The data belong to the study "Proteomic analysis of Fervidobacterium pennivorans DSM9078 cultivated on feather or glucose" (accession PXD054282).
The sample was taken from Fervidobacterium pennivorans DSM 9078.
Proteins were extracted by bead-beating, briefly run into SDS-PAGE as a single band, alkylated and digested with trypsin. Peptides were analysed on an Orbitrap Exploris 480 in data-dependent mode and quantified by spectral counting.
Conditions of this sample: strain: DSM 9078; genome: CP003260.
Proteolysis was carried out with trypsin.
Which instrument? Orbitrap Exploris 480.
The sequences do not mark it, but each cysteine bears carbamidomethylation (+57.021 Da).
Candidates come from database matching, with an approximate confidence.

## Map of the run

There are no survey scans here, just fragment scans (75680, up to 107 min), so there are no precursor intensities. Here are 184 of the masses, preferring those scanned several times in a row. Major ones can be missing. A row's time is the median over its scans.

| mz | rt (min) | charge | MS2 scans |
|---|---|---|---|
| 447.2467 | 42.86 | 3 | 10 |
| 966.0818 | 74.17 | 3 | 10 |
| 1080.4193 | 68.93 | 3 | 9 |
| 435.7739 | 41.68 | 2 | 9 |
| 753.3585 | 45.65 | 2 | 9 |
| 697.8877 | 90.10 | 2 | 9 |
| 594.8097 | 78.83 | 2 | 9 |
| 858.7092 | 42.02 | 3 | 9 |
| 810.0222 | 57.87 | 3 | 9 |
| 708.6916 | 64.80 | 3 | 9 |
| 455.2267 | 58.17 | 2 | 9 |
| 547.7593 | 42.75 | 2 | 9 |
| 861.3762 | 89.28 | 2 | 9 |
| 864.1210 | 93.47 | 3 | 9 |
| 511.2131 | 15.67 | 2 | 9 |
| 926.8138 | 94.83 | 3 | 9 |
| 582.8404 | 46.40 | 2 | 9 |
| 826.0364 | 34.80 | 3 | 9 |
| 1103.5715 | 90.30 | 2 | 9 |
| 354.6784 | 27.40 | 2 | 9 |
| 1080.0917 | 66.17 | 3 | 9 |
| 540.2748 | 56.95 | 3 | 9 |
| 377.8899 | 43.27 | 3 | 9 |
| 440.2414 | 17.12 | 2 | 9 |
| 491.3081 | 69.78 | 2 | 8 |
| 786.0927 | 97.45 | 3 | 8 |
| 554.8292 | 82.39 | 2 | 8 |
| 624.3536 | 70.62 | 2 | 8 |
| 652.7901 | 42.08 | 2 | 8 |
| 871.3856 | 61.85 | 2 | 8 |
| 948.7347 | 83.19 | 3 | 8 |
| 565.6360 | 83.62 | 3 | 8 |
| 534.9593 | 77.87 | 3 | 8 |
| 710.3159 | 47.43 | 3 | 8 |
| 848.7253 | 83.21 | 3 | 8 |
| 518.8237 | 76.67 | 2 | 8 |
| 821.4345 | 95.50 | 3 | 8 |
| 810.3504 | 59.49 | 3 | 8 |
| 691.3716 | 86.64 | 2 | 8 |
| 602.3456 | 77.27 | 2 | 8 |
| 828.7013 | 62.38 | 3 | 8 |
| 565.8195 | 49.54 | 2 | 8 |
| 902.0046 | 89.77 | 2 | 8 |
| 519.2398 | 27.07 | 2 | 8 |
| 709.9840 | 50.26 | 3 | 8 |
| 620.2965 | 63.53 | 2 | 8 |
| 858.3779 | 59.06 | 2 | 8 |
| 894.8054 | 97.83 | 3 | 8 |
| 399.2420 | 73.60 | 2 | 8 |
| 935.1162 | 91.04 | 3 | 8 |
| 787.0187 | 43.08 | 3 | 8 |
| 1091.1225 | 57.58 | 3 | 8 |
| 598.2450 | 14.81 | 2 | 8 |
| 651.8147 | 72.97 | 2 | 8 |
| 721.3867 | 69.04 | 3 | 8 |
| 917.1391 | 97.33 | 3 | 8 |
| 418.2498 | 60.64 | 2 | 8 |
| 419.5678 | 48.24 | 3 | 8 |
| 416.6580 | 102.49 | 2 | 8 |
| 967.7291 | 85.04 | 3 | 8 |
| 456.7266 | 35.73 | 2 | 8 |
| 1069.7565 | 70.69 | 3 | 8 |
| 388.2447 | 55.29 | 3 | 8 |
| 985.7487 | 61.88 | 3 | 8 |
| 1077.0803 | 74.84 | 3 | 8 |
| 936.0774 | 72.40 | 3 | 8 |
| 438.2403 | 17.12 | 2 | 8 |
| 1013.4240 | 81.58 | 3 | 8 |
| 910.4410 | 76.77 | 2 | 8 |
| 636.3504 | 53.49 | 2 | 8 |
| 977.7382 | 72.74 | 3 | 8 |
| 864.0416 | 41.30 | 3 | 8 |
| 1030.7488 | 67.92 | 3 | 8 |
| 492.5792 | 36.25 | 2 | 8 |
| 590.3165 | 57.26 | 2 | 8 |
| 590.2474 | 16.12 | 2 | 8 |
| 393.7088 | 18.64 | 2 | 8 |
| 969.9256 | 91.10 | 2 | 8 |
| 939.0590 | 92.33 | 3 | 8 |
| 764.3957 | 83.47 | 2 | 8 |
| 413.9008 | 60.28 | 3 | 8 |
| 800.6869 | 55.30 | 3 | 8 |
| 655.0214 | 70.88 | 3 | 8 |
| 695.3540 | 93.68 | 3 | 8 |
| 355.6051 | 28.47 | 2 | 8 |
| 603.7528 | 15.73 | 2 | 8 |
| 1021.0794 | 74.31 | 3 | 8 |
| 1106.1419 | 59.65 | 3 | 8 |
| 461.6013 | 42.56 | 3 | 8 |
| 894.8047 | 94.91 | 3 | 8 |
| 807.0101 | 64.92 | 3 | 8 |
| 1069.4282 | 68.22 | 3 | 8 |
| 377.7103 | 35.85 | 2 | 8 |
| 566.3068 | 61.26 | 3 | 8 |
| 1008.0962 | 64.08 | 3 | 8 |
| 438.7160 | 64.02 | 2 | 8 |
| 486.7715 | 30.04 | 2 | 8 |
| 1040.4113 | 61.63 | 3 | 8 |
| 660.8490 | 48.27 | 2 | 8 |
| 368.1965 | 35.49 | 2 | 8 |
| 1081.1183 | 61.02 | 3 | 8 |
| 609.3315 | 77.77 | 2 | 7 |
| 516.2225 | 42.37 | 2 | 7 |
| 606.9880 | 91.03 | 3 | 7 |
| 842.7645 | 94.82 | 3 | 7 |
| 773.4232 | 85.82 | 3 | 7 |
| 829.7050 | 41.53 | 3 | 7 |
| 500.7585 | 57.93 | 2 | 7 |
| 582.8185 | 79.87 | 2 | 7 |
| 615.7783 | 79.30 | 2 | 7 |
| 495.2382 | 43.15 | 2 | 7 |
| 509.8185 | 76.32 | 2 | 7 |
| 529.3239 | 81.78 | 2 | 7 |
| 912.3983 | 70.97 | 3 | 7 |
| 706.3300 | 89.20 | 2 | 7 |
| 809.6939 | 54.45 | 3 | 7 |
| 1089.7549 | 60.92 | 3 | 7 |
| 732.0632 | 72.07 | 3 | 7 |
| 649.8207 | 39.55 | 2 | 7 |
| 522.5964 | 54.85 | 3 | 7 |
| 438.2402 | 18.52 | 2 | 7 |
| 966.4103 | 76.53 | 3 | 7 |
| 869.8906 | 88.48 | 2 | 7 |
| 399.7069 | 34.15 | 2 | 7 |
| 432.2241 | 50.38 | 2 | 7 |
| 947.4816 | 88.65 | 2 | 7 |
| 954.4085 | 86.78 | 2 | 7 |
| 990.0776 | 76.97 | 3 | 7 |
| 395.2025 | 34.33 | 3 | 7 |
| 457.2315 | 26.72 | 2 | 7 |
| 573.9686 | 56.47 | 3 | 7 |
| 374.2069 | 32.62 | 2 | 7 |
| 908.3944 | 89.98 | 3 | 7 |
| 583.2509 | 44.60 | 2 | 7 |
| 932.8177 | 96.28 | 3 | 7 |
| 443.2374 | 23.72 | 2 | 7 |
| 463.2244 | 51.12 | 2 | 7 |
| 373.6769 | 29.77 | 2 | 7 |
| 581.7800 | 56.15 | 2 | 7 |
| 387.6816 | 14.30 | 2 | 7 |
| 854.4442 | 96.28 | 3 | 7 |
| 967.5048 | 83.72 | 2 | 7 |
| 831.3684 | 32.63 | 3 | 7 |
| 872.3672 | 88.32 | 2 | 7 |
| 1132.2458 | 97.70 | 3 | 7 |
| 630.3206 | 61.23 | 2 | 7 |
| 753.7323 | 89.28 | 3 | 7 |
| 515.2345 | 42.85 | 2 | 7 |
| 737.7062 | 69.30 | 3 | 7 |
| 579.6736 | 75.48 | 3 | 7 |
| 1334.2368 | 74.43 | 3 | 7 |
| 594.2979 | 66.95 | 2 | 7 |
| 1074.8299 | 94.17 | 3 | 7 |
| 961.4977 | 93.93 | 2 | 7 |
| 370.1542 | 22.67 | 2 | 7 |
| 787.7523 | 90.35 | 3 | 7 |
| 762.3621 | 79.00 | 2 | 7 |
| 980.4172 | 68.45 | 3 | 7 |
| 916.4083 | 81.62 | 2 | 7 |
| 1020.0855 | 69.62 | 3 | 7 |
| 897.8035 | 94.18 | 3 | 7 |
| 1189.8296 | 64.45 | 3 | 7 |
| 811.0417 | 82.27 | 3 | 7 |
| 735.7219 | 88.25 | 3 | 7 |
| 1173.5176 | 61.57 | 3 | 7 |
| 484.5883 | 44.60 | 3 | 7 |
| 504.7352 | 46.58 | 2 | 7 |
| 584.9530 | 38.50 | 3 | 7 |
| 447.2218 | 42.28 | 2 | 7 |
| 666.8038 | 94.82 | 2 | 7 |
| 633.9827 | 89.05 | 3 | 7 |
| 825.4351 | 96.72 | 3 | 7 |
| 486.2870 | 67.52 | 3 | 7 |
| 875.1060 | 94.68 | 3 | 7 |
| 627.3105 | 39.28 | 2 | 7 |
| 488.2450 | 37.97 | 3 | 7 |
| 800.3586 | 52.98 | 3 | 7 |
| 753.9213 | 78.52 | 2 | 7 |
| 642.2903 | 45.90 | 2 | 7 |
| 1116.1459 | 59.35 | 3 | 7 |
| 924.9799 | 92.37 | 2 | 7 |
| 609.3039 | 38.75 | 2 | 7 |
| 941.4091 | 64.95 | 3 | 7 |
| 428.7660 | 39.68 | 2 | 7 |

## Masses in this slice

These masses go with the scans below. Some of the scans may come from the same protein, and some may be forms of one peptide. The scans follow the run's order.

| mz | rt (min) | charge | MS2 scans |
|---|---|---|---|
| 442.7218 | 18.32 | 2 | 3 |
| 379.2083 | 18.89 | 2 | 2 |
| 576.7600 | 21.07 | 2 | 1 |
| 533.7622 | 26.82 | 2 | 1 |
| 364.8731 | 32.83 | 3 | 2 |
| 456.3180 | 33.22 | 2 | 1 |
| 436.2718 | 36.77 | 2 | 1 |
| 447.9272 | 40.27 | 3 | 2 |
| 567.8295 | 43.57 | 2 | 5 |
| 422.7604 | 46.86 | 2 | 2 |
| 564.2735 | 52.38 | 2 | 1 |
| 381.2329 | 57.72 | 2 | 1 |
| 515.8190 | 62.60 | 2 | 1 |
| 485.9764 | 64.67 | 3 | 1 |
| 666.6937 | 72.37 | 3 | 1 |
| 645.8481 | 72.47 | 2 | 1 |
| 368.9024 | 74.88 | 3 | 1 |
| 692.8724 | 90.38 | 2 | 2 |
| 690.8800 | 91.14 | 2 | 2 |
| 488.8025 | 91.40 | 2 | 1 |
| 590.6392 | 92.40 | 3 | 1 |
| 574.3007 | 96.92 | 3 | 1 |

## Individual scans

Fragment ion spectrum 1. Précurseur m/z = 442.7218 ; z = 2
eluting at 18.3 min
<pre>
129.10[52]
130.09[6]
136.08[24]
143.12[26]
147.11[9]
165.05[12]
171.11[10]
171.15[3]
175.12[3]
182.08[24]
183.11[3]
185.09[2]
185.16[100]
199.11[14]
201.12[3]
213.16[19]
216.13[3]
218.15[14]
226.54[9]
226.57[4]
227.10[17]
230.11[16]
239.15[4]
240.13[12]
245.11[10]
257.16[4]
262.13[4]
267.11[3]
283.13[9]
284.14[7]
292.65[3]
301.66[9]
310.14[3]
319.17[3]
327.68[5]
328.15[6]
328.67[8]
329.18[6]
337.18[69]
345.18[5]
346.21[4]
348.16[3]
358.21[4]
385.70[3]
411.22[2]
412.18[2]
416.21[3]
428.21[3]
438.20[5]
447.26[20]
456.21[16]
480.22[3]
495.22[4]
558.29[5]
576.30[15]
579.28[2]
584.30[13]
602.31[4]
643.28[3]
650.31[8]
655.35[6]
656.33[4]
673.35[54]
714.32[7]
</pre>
Fragment assignments: none made
Rank 1: unidentified

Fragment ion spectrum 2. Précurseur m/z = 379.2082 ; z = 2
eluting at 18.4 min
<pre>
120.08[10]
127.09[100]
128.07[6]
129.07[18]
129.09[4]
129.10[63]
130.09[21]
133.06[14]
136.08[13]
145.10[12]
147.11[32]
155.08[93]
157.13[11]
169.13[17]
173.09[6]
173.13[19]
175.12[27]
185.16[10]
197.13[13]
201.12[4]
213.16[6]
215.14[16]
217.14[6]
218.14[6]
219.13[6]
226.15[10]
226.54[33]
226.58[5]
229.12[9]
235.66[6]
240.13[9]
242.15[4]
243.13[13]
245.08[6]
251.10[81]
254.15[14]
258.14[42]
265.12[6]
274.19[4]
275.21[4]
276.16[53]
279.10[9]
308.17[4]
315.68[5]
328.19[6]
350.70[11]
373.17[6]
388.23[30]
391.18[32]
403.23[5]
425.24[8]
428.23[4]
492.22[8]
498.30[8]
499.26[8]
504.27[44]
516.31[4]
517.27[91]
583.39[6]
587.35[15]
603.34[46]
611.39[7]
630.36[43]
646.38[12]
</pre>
Fragment assignments: 127.09 [a2]; 155.08 [b2]; 129.10 [y1-H2O]; 276.16 [y2]; 603.34 [y5]; 504.27 [y4]; 258.14 [y2-H2O]; 147.11 [y1]; 391.18 [y3]; 130.09 [y1-NH3]; 169.13 [internal-PV-CO]; 254.15 [b3]; 197.13 [internal-PV]; 350.70 [y6++]; 226.15 [a3]; 185.16 [internal-VI-CO]; 229.12 [internal-ID]; 425.24 [internal-PVID]; 328.19 [internal-VID]; 213.16 [internal-VI]; 373.17 [y3-H2O]; 245.08 [internal-DE]; 201.12 [internal-ID-CO]
Rank 1: GPVIDEK
Confidence: firm

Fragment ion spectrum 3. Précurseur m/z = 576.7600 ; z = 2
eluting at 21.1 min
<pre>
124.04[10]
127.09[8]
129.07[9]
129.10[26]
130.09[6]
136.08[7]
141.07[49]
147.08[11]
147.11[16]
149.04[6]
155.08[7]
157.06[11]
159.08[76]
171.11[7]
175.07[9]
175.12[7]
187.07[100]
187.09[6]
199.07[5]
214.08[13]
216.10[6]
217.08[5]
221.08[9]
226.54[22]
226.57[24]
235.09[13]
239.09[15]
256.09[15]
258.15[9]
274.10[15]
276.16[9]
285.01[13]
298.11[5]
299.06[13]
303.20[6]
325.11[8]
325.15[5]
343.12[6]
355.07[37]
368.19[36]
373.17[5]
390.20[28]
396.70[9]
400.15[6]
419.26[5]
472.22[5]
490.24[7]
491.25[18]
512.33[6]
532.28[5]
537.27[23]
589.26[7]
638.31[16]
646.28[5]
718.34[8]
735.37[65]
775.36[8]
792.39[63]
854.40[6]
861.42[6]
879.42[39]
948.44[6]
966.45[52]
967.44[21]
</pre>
Fragment assignments: 187.07 [b2]; 159.08 [a2]; 735.37 [y6]; 792.39 [y7]; 966.45 [y9]; 879.42 [y8]; 368.19 [y6++]; 390.20 [y3]; 129.10 [y1-H2O]; 537.27 [y4]; 638.31 [y5]; 147.11 [y1]; 274.10 [b3]; 256.09 [b3-H2O]; 157.06 [internal-SS-H2O]; 147.08 [internal-SS-CO]; 258.15 [y2-H2O]; 276.16 [y2]; 175.07 [internal-SS]; 396.70 [y7++]; 718.34 [y6-NH3]; 775.36 [y7-NH3]; 127.09 [internal-GP-CO]; 589.26 [internal-PTFNE]; 155.08 [internal-GP]; 948.44 [y9-H2O]; 400.15 [b5-H2O]; 343.12 [b4-H2O]; 130.09 [y1-NH3]; 373.17 [y3-NH3]; 199.07 [internal-ES-H2O]; 217.08 [internal-ES]
Rank 1: GESSGPTFNEK
Confidence: firm

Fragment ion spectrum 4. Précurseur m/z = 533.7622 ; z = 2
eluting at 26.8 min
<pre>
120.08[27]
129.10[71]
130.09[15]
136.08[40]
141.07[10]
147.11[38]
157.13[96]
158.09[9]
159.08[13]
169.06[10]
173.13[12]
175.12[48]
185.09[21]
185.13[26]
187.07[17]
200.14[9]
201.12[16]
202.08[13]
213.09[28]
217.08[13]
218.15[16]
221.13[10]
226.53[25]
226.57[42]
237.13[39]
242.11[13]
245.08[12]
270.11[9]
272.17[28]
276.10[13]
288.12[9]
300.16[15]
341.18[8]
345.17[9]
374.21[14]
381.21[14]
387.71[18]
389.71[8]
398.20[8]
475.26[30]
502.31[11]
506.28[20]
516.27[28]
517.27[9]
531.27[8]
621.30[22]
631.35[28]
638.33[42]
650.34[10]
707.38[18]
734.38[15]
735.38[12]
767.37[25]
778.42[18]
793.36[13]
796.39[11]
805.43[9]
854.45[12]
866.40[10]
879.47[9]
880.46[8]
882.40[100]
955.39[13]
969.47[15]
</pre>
Fragment assignments: 882.40 [y7]; 157.13 [a2]; 175.12 [y1]; 638.33 [y5]; 136.08 [Imm-Y]; 475.26 [y4]; 185.13 [b2]; 767.37 [y6]; 621.30 [y5-NH3]; 300.16 [b3]; 374.21 [y3]; 158.09 [y1-NH3]
Rank 1: ALDEYTAQR
Confidence: firm

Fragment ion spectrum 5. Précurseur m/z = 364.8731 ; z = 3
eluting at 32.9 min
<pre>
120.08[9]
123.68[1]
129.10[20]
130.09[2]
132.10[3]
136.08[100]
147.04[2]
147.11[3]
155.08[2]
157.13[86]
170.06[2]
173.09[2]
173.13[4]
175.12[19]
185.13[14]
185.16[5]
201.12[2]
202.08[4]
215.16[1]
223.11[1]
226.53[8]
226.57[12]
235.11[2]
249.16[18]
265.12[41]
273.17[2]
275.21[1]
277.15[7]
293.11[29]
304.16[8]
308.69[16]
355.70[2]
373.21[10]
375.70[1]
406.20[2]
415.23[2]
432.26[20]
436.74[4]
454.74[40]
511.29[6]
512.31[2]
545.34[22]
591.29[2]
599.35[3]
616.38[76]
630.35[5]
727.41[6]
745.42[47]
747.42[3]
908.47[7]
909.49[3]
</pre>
Fragment assignments: 136.08 [Imm-Y]; 157.13 [a2]; 616.38 [y5]; 745.42 [y6]; 265.12 [internal-YE-CO]; 454.74 [y7++]; 293.11 [internal-YE]; 545.34 [y4]; 432.26 [y3]; 175.12 [y1]; 249.16 [internal-LY-CO]; 308.69 [y5++]; 185.13 [b2]; 373.21 [y6++]; 304.16 [y2]; 908.47 [y7]; 277.15 [internal-LY]; 727.41 [y6-H2O]; 511.29 [y8++]; 599.35 [y5-NH3]; 415.23 [y3-NH3]; 406.20 [internal-LYE]; 273.17 [y4++]
Rank 1: ALYEALKER
Confidence: firm

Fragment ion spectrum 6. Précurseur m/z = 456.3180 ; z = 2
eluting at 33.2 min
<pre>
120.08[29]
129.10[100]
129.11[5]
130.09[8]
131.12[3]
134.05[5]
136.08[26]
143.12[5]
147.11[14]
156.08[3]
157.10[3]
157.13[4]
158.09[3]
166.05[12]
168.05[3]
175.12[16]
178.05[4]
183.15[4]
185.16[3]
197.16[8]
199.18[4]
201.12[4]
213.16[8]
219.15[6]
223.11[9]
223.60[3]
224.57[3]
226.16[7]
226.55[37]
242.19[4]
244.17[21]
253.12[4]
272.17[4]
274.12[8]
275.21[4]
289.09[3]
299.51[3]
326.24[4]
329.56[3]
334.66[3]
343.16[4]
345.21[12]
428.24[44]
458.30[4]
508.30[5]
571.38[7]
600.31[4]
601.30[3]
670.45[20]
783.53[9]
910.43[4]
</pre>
Fragment assignments: 129.10 [y1-H2O]; 244.17 [y2]; 670.45 [y6]; 147.11 [y1]; 345.21 [y3]; 783.53 [y7]; 130.09 [y1-NH3]; 226.16 [y2-H2O]; 571.38 [y5]; 242.19 [b2]; 326.24 [internal-IVL]; 458.30 [y4]; 275.21 [b5-H2O++]
Rank 1: KIVLITPK
Confidence: firm

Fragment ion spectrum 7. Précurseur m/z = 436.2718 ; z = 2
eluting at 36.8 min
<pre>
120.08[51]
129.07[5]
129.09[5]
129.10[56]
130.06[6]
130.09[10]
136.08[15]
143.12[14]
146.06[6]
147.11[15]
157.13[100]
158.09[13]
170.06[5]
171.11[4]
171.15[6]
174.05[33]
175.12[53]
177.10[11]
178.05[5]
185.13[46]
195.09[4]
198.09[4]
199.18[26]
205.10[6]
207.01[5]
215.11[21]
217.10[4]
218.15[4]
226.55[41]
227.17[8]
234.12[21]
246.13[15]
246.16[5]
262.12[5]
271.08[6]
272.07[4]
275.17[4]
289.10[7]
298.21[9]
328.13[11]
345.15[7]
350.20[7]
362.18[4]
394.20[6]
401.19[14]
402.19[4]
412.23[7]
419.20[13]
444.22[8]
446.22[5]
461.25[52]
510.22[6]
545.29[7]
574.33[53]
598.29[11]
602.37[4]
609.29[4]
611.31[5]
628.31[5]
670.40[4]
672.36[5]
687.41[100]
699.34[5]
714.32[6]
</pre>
Fragment assignments: 687.41 [y6]; 157.13 [a2]; 574.33 [y5]; 175.12 [y1]; 461.25 [y4]; 185.13 [b2]; 199.18 [internal-IL-CO]; 158.09 [y1-NH3]; 298.21 [b3]; 227.17 [internal-IL]; 444.22 [y4-NH3]; 246.16 [y2]
Rank 1: AILINTAR
Confidence: firm

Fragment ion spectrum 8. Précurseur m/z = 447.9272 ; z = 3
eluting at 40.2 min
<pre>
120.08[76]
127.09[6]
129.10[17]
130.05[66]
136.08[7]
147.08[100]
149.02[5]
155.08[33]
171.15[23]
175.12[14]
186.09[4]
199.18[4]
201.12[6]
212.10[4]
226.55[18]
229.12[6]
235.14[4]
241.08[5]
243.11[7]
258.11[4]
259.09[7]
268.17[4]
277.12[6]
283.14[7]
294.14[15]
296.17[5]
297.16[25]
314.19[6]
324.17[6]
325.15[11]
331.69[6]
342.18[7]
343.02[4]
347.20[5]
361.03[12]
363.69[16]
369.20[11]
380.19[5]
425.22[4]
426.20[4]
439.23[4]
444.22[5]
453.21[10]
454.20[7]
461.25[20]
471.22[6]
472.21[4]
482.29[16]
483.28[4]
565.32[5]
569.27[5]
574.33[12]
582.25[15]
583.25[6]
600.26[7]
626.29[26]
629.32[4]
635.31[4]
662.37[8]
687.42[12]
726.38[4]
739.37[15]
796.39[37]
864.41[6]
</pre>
Relative to scan 7, this peptide measures about 470.23 Da heavier. Recurring here: that scan's y1, y4, y5 and y6.
Fragment assignments: 461.25 [y4]; 175.12 [y1]; 574.33 [y5]; 687.42 [y6]; 444.22 [y4-NH3]; 347.20 [y3]
Rank 1: MKPNAILINTAR
Confidence: good

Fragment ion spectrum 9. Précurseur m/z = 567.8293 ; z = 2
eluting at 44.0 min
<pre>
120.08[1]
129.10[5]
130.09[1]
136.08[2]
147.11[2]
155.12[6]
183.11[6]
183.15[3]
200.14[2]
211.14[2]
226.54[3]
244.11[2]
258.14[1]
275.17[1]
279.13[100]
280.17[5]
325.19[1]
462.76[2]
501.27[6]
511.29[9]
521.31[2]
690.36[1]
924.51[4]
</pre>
Fragment assignments: 511.29 [y9++]; 501.27 [y4]; 129.10 [y1-H2O]; 924.51 [y8]; 183.15 [a2]; 147.11 [y1]; 211.14 [b2]; 462.76 [y8++]; 130.09 [y1-NH3]; 275.17 [y2]; 258.14 [y2-NH3]
Rank 1: IPPNLVPEQK
Confidence: firm

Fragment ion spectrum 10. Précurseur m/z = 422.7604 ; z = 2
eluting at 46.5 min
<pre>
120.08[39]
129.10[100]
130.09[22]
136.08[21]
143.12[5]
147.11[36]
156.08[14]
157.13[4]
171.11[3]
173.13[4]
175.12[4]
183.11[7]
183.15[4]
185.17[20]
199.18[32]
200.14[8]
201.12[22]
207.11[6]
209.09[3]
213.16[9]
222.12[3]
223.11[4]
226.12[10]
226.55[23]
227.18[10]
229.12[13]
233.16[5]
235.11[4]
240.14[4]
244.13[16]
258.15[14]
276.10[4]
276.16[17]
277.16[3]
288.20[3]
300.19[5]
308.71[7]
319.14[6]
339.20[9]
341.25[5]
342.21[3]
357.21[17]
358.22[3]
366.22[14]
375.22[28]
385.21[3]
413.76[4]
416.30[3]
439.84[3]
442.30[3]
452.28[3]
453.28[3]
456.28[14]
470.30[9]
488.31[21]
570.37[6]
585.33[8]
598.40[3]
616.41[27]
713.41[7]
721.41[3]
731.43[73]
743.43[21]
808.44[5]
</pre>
Fragment assignments: 129.10 [y1-H2O]; 731.43 [y6]; 147.11 [y1]; 616.41 [y5]; 201.12 [a2]; 130.09 [y1-NH3]; 488.31 [y4]; 185.17 [internal-VL-CO]; 357.21 [b3]; 276.16 [y2]; 244.13 [internal-DK]; 258.15 [y2-H2O]; 366.22 [y6++]; 456.28 [b4]; 229.12 [b2]; 213.16 [internal-VL]; 470.30 [y4-H2O]; 339.20 [b3-H2O]; 308.71 [y5++]; 300.19 [y5-NH3++]; 341.25 [internal-KVL]; 413.76 [prec-H2O++]
Rank 1: LDKVLEK
Confidence: good

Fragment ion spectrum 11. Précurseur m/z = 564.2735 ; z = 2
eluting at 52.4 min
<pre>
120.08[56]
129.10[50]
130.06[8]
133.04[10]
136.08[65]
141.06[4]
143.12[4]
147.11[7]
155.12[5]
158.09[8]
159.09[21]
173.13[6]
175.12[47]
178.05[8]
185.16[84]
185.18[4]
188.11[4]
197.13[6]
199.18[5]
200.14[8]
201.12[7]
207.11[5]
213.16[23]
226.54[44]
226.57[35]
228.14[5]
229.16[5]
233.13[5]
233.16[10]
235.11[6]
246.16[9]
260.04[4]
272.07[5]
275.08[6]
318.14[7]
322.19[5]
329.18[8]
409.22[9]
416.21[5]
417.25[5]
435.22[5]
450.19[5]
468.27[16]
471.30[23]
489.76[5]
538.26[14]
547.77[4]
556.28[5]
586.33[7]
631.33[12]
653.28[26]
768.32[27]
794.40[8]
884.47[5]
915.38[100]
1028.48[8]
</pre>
Fragment assignments: 915.38 [y7]; 185.16 [a2]; 136.08 [Imm-Y]; 120.08 [Imm-F]; 175.12 [y1]; 768.32 [y6]; 653.28 [y5]; 213.16 [b2]; 538.26 [y4]; 246.16 [y2]; 409.22 [y3]; 1028.48 [y8]; 158.09 [y1-NH3]; 318.14 [y5-H2O++]; 235.11 [internal-YA]; 207.11 [internal-YA-CO]
Rank 1: VIFDDEYAR
Confidence: firm

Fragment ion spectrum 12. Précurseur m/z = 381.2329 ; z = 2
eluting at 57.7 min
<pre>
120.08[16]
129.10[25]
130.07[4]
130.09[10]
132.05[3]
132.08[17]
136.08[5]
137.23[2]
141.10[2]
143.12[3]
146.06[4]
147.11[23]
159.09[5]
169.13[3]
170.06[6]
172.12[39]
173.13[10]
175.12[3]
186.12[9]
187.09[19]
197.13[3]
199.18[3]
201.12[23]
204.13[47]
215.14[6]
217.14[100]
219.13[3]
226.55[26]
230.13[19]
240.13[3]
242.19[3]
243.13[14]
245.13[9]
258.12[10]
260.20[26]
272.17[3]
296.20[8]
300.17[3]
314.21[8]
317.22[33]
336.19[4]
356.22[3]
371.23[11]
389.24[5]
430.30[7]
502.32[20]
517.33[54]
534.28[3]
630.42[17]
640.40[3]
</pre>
Fragment assignments: 217.14 [a2]; 517.33 [y5]; 204.13 [y2]; 317.22 [y3]; 129.10 [y1-H2O]; 201.12 [internal-IS]; 147.11 [y1]; 630.42 [y6]; 371.23 [internal-SLLG]; 173.13 [internal-IS-CO]; 130.09 [y1-NH3]; 245.13 [b2]; 186.12 [y2-H2O]; 314.21 [internal-ISL]; 296.20 [internal-ISL-H2O]; 430.30 [y4]
Rank 1: MISLLGK
Confidence: firm

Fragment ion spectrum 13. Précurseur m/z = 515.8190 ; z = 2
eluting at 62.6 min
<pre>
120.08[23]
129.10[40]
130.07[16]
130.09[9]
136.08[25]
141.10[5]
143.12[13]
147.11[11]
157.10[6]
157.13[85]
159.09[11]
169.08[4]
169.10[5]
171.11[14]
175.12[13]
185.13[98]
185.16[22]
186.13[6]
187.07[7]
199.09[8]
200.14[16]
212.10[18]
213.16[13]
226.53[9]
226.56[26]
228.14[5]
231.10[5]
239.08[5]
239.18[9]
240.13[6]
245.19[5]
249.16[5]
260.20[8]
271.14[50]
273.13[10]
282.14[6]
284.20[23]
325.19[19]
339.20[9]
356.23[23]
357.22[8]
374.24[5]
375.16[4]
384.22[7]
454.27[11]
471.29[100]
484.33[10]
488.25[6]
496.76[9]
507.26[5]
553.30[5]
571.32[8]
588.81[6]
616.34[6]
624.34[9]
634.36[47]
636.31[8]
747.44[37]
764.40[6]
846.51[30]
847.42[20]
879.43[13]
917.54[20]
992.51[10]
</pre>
Fragment assignments: 471.29 [y4]; 185.13 [b2]; 157.13 [a2]; 634.36 [y5]; 129.10 [y1-H2O]; 747.44 [y6]; 846.51 [y7]; 136.08 [Imm-Y]; 284.20 [b3]; 356.23 [y3-H2O]; 185.16 [internal-VL-CO]; 917.54 [y8]; 325.19 [internal-PNL]; 212.10 [internal-PN]; 200.14 [internal-NL-CO]; 171.11 [internal-AV]; 143.12 [internal-AV-CO]; 213.16 [internal-VL]; 454.27 [y4-NH3]; 147.11 [y1]; 130.09 [y1-NH3]; 260.20 [y2]; 186.13 [b2 M+1]; 488.25 [internal-LYPN]; 228.14 [internal-NL]; 374.24 [y3]
Rank 1: IAVLYPNLK
Confidence: firm

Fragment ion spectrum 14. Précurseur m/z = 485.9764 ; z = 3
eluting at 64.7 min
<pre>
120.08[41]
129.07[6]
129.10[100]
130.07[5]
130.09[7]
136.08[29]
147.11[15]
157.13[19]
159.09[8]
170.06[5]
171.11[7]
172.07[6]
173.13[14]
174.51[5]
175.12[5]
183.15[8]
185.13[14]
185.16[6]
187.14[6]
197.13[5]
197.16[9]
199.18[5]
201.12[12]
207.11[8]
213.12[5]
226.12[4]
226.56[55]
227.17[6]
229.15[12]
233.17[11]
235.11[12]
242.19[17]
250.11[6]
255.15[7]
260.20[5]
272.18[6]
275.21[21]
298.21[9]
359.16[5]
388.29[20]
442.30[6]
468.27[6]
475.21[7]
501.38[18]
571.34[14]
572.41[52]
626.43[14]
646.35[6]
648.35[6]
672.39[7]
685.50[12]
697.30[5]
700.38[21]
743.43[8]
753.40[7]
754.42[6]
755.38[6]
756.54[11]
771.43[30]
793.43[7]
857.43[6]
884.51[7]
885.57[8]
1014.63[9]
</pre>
Fragment assignments: 129.10 [y1-H2O]; 572.41 [y5]; 771.43 [b7]; 275.21 [y2]; 700.38 [b6]; 388.29 [y3]; 501.38 [y4]; 242.19 [b2]; 147.11 [y1]; 571.34 [b5]; 685.50 [y6]; 756.54 [y7]; 298.21 [internal-IAI]; 1014.63 [y9]; 885.57 [y8]; 743.43 [a7]; 753.40 [b7-H2O]; 130.09 [y1-NH3]; 884.51 [b8]; 442.30 [b4]
Rank 1: KITVEEAIAILKK
Confidence: firm

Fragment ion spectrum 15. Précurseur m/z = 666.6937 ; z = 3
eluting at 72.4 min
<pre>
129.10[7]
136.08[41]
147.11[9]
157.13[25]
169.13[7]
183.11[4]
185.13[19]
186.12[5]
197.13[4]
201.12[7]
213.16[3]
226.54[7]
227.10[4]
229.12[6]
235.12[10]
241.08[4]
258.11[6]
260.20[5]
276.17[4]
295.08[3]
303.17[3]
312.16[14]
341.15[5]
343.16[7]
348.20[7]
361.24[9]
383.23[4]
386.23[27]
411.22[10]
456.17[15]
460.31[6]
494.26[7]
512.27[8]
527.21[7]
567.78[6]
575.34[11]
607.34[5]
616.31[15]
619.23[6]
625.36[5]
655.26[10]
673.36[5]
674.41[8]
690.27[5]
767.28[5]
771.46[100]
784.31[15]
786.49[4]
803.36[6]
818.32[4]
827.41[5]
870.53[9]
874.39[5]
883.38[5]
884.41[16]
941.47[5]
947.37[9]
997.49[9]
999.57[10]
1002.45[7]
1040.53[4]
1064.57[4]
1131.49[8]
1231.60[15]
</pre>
Fragment assignments: 136.08 [Imm-Y]; 884.41 [y8]; 1231.60 [y11]; 616.31 [y11++]; 997.49 [y9]; 343.16 [b3]; 201.12 [a2]; 567.78 [y10++]; 229.12 [b2]; 276.17 [y2]
Rank 1: LDNVVLLPHIGSATYETR
Confidence: good

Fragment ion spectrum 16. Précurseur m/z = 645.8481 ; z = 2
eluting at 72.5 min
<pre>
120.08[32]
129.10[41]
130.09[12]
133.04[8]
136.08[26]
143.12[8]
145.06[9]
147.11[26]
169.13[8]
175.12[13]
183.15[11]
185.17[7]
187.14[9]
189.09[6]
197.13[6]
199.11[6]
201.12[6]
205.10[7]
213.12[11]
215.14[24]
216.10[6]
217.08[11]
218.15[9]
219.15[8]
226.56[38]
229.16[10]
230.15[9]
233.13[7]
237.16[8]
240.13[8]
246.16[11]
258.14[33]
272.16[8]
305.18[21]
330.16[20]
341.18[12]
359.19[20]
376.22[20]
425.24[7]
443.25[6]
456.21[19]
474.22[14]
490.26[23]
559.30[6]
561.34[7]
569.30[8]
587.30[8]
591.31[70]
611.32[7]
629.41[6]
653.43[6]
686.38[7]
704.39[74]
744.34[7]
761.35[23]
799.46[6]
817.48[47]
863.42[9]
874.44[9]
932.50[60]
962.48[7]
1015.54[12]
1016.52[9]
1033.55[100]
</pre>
Fragment assignments: 1033.55 [y10]; 704.39 [y7]; 591.31 [y6]; 932.50 [y9]; 817.48 [y8]; 129.10 [y1-H2O]; 258.14 [b3]; 147.11 [y1]; 215.14 [internal-IT]; 490.26 [y5]; 305.18 [y3]; 359.19 [b4]; 330.16 [internal-ITD]; 376.22 [y4]; 456.21 [b5-H2O]; 474.22 [b5]; 341.18 [b4-H2O]; 1015.54 [y10-H2O]; 130.09 [y1-NH3]; 217.08 [internal-TD]; 230.15 [a3]; 218.15 [y2]; 187.14 [internal-IT-CO]; 1016.52 [y10-NH3]; 145.06 [b2]; 587.30 [b6]; 240.13 [b3-H2O]; 686.38 [y7-H2O]; 197.13 [internal-IT-H2O]; 443.25 [internal-ITDL]; 189.09 [internal-TD-CO]; 559.30 [a6]; 201.12 [y2-NH3]; 216.10 [internal-TN]
Rank 1: SGITDLLTNASAK
Confidence: firm

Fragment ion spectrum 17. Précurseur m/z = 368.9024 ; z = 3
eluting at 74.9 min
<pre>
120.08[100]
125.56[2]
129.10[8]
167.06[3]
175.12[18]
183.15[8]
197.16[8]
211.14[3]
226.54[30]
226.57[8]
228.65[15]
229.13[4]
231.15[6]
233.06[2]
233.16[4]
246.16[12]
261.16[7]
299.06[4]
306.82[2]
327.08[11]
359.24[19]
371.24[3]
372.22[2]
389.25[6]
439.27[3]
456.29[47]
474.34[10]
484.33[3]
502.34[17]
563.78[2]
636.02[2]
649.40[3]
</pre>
Fragment assignments: 120.08 [Imm-F]; 456.29 [y4]; 359.24 [y3]; 175.12 [y1]; 502.34 [b4]; 228.65 [y4++]; 246.16 [y2]; 474.34 [a4]; 183.15 [internal-PL-CO]; 261.16 [internal-LF]; 389.25 [b3]; 233.16 [internal-LF-CO]; 229.13 [y2-NH3]; 649.40 [b5]; 211.14 [internal-PL]; 371.24 [b3-H2O]; 484.33 [b4-H2O]
Rank 1: KLFIFPLAR
Confidence: firm

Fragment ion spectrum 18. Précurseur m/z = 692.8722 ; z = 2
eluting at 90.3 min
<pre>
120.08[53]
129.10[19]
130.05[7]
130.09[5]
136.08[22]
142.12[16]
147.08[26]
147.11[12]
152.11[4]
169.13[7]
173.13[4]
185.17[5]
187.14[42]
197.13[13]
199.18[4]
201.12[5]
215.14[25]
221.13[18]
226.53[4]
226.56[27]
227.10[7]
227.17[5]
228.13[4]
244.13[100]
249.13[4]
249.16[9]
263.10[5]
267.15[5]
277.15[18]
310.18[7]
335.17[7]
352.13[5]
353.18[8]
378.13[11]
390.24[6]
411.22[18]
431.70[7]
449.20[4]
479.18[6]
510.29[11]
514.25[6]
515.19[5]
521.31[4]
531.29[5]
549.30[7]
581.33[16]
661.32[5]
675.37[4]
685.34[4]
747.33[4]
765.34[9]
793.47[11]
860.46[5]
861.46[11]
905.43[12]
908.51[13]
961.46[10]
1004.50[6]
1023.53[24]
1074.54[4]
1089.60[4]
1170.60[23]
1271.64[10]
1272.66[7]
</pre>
Fragment assignments: 120.08 [Imm-F]; 187.14 [a2]; 215.14 [b2]; 1023.53 [y9]; 1170.60 [y10]; 136.08 [Imm-Y]; 129.10 [y1-H2O]; 411.22 [y3]; 581.33 [y5]; 908.51 [y8]; 197.13 [b2-H2O]; 147.11 [y1]; 378.13 [internal-FDD]; 510.29 [y4]; 1271.64 [y11]; 310.18 [y2]; 479.18 [internal-TFDD]; 130.09 [y1-NH3]
Rank 1: ITFDDVLAVTYK
Confidence: firm
Apparently also in the isolation window: TGKEFDSPVLVGYMYIMK [z=3] - 685.34 [y5]; 765.34 [b7]; 905.43 [y7]; 961.46 [b9]; 1004.50 [y8]; 1074.54 [b10]

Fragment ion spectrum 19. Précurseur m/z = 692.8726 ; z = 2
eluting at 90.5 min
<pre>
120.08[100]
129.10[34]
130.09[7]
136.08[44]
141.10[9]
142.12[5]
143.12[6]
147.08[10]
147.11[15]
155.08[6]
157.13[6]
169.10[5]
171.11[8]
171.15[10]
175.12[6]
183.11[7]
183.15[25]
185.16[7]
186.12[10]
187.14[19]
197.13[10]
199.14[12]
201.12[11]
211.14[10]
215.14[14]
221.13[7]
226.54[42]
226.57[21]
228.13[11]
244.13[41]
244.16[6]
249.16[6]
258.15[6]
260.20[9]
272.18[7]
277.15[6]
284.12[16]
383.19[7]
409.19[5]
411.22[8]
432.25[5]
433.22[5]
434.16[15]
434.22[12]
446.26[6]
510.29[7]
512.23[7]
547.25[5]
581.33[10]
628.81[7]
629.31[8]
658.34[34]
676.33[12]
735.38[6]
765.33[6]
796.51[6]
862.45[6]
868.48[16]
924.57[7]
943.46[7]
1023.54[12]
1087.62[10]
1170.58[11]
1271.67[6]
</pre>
Same precursor as scan 18 and at about the same time. The peaks in common include that scan's b2, y1, y3, y4, y5, y9 and y10.
Fragment assignments: 120.08 [Imm-F]; 136.08 [Imm-Y]; 129.10 [y1-H2O]; 187.14 [a2]; 147.11 [y1]; 215.14 [b2]; 1023.54 [y9]; 1170.58 [y10]; 197.13 [b2-H2O]; 581.33 [y5]; 411.22 [y3]; 130.09 [y1-NH3]; 510.29 [y4]; 1271.67 [y11]
Rank 1: ITFDDVLAVTYK
Confidence: firm

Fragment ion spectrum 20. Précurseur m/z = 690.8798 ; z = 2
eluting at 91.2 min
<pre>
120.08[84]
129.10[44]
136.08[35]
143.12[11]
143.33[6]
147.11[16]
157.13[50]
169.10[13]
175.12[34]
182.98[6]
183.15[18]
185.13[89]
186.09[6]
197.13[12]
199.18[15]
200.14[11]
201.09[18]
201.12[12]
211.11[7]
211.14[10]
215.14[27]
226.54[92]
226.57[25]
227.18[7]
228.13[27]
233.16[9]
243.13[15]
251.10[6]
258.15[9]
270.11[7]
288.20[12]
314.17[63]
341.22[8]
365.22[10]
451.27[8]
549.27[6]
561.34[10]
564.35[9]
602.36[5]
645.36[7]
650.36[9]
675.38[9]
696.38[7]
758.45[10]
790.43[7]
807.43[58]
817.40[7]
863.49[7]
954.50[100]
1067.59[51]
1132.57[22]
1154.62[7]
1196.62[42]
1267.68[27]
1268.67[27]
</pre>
Fragment assignments: 954.50 [y7]; 185.13 [b2]; 120.08 [Imm-F]; 314.17 [b3]; 807.43 [y6]; 1067.59 [y8]; 157.13 [a2]; 1196.62 [y9]; 136.08 [Imm-Y]; 175.12 [y1]; 215.14 [internal-EL-CO]; 201.09 [internal-AE]; 243.13 [internal-EL]; 288.20 [y2]; 564.35 [y4]; 675.38 [y5-NH3]; 451.27 [y3]; 817.40 [b7]
Rank 1: IAELFDQLYLR
Confidence: firm

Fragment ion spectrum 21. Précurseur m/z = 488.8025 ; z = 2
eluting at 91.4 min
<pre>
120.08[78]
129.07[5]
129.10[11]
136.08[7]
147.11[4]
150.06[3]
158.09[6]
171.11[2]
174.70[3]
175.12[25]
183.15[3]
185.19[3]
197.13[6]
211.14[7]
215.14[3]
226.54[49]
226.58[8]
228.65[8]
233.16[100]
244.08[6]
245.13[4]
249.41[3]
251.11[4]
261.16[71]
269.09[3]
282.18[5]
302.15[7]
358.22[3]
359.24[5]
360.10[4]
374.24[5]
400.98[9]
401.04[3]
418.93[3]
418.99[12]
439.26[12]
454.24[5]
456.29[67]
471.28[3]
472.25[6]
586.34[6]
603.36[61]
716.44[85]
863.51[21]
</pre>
Against scan 17, the neutral mass is about 128.09 Da lighter. Recurring here: that scan's y1, y3, y4 and y4++. Moved by the same mass: that scan's b3 to 261.16 (b2 here), b4 to 374.24 (b3 here).
Fragment assignments: 233.16 [a2]; 716.44 [y6]; 120.08 [Imm-F]; 261.16 [b2]; 456.29 [y4]; 603.36 [y5]; 175.12 [y1]; 863.51 [y7]; 439.26 [y4-NH3]; 228.65 [y4++]; 211.14 [internal-PL]; 586.34 [y5-NH3]; 158.09 [y1-NH3]; 282.18 [internal-PLA]; 374.24 [b3]; 359.24 [y3]; 245.13 [internal-FP]; 183.15 [internal-PL-CO]
Rank 1: LFIFPLAR
Confidence: firm

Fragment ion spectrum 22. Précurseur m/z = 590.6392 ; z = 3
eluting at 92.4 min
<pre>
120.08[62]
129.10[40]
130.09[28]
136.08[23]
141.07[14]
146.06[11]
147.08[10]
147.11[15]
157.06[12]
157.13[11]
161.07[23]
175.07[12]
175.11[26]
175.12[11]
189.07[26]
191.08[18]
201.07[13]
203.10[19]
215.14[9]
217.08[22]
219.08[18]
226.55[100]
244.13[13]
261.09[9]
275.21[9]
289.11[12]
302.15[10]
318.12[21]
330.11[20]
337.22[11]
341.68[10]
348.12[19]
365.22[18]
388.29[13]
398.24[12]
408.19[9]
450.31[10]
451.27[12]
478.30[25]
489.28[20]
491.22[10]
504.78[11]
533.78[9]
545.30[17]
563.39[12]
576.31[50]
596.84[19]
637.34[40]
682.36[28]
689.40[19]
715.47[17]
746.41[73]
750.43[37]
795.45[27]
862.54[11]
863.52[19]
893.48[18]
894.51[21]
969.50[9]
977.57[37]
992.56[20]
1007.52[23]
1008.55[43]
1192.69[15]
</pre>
Fragment assignments: 1008.55 [y9]; 682.36 [y6]; 795.45 [y7]; 894.51 [y8]; 330.11 [b3-H2O]; 596.84 [y11++]; 348.12 [b3]; 191.08 [a2]; 219.08 [b2]; 545.30 [y5]; 1192.69 [y11]; 201.07 [b2-H2O]; 504.78 [y9++]; 302.15 [internal-MVA]; 341.68 [y6++]
Rank 1: MSEMVAINVIHALEGR
Confidence: firm

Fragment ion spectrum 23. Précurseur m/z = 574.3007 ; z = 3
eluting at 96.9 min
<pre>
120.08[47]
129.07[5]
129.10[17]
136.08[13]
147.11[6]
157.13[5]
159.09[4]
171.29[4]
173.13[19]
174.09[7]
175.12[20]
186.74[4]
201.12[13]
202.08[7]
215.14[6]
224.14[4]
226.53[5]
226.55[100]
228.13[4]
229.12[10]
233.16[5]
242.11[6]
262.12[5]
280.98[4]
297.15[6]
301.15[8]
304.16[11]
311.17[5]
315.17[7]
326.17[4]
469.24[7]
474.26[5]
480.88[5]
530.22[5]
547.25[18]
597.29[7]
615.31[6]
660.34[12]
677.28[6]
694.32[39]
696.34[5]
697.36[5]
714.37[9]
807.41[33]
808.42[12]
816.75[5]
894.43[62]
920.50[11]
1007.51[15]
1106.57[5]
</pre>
Fragment assignments: 894.43 [y7]; 120.08 [Imm-F]; 694.32 [y5]; 807.41 [y6]; 175.12 [y1]; 173.13 [internal-SL-CO]; 547.25 [y4]; 1007.51 [y8]; 201.12 [internal-SL]; 304.16 [y2]; 714.37 [b7]; 301.15 [internal-TAQ]; 469.24 [b5-H2O]; 315.17 [b3]; 597.29 [b6-H2O]; 202.08 [b2]; 174.09 [a2]; 215.14 [internal-LT]; 615.31 [b6]; 297.15 [b3-H2O]; 677.28 [y5-NH3]; 697.36 [b7-NH3]; 262.12 [internal-FN]; 1106.57 [y9]; 530.22 [y4-NH3]; 228.13 [internal-QV]
Rank 1: NSLTAQVISLFNEER
Confidence: firm

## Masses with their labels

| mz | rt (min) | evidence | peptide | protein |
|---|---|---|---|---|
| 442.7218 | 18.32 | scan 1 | unassigned | - |
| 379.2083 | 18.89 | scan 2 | GPVIDEK | Lactate dehydrogenase-like oxidoreductase (H9UB98) |
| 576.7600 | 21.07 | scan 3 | GESSGPTFNEK | Uncharacterized protein (H9UC56) |
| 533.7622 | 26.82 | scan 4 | ALDEYTAQR | Uncharacterized protein (H9UC56) |
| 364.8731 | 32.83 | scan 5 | ALYEALKER | Lactate dehydrogenase-like oxidoreductase (H9UB98) |
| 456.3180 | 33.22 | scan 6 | KIVLITPK | ADP-heptose:LPS heptosyltransferase (H9UEG8) |
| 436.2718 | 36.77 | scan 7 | AILINTAR | Lactate dehydrogenase-like oxidoreductase (H9UB98) |
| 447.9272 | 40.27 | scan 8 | MKPNAILINTAR | Lactate dehydrogenase-like oxidoreductase (H9UB98) |
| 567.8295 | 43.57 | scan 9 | IPPNLVPEQK | Lactate dehydrogenase-like oxidoreductase (H9UB98) |
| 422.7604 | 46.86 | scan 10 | LDKVLEK | DUF2089 domain-containing protein (H9UAF5) |
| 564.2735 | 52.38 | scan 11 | VIFDDEYAR | Uncharacterized protein (H9UC56) |
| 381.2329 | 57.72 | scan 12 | MISLLGK | ADP-heptose:LPS heptosyltransferase (H9UEG8) |
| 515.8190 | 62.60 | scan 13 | IAVLYPNLK | ADP-heptose:LPS heptosyltransferase (H9UEG8) |
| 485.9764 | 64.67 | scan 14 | KITVEEAIAILKK | DUF2089 domain-containing protein (H9UAF5) |
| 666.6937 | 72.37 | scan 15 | LDNVVLLPHIGSATYETR | Lactate dehydrogenase-like oxidoreductase (H9UB98) |
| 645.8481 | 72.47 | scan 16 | SGITDLLTNASAK | ADP-heptose:LPS heptosyltransferase (H9UEG8) |
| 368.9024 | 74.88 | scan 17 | KLFIFPLAR | ADP-heptose:LPS heptosyltransferase (H9UEG8) |
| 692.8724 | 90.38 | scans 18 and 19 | ITFDDVLAVTYK | Uncharacterized protein (H9UC56) |
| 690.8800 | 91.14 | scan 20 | IAELFDQLYLR | Uncharacterized protein (H9UC56) |
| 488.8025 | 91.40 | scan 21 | LFIFPLAR | ADP-heptose:LPS heptosyltransferase (H9UEG8) |
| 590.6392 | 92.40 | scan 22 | MSEMVAINVIHALEGR | Lactate dehydrogenase-like oxidoreductase (H9UB98) |
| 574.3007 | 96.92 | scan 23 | NSLTAQVISLFNEER | Uncharacterized protein (H9UC56) |

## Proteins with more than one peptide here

- Scans 2, 5, 7, 8, 9, 15 and 22: 7 peptides of Lactate dehydrogenase-like oxidoreductase (Ferpe_0663, H9UB98). These scans cover residues 230-257, 280-297 and 300-325 of its 331 residues.
- Scans 3, 4, 11, 18, 19, 20 and 23: 6 peptides of Uncharacterized protein (Ferpe_0990, H9UC56). These scans cover residues 76-86, 109-123, 131-153, 169-177 and 205-213 of its 219 residues.
- Scans 6, 12, 13, 16, 17 and 21: 6 peptides of ADP-heptose:LPS heptosyltransferase (Ferpe_1861, H9UEG8). These scans cover residues 1-7, 50-57, 163-171 and 236-257 of its 313 residues.
- Scans 10 and 14: 2 peptides of DUF2089 domain-containing protein (Ferpe_0358, H9UAF5). These scans cover residues 77-83 and 109-121 of its 132 residues.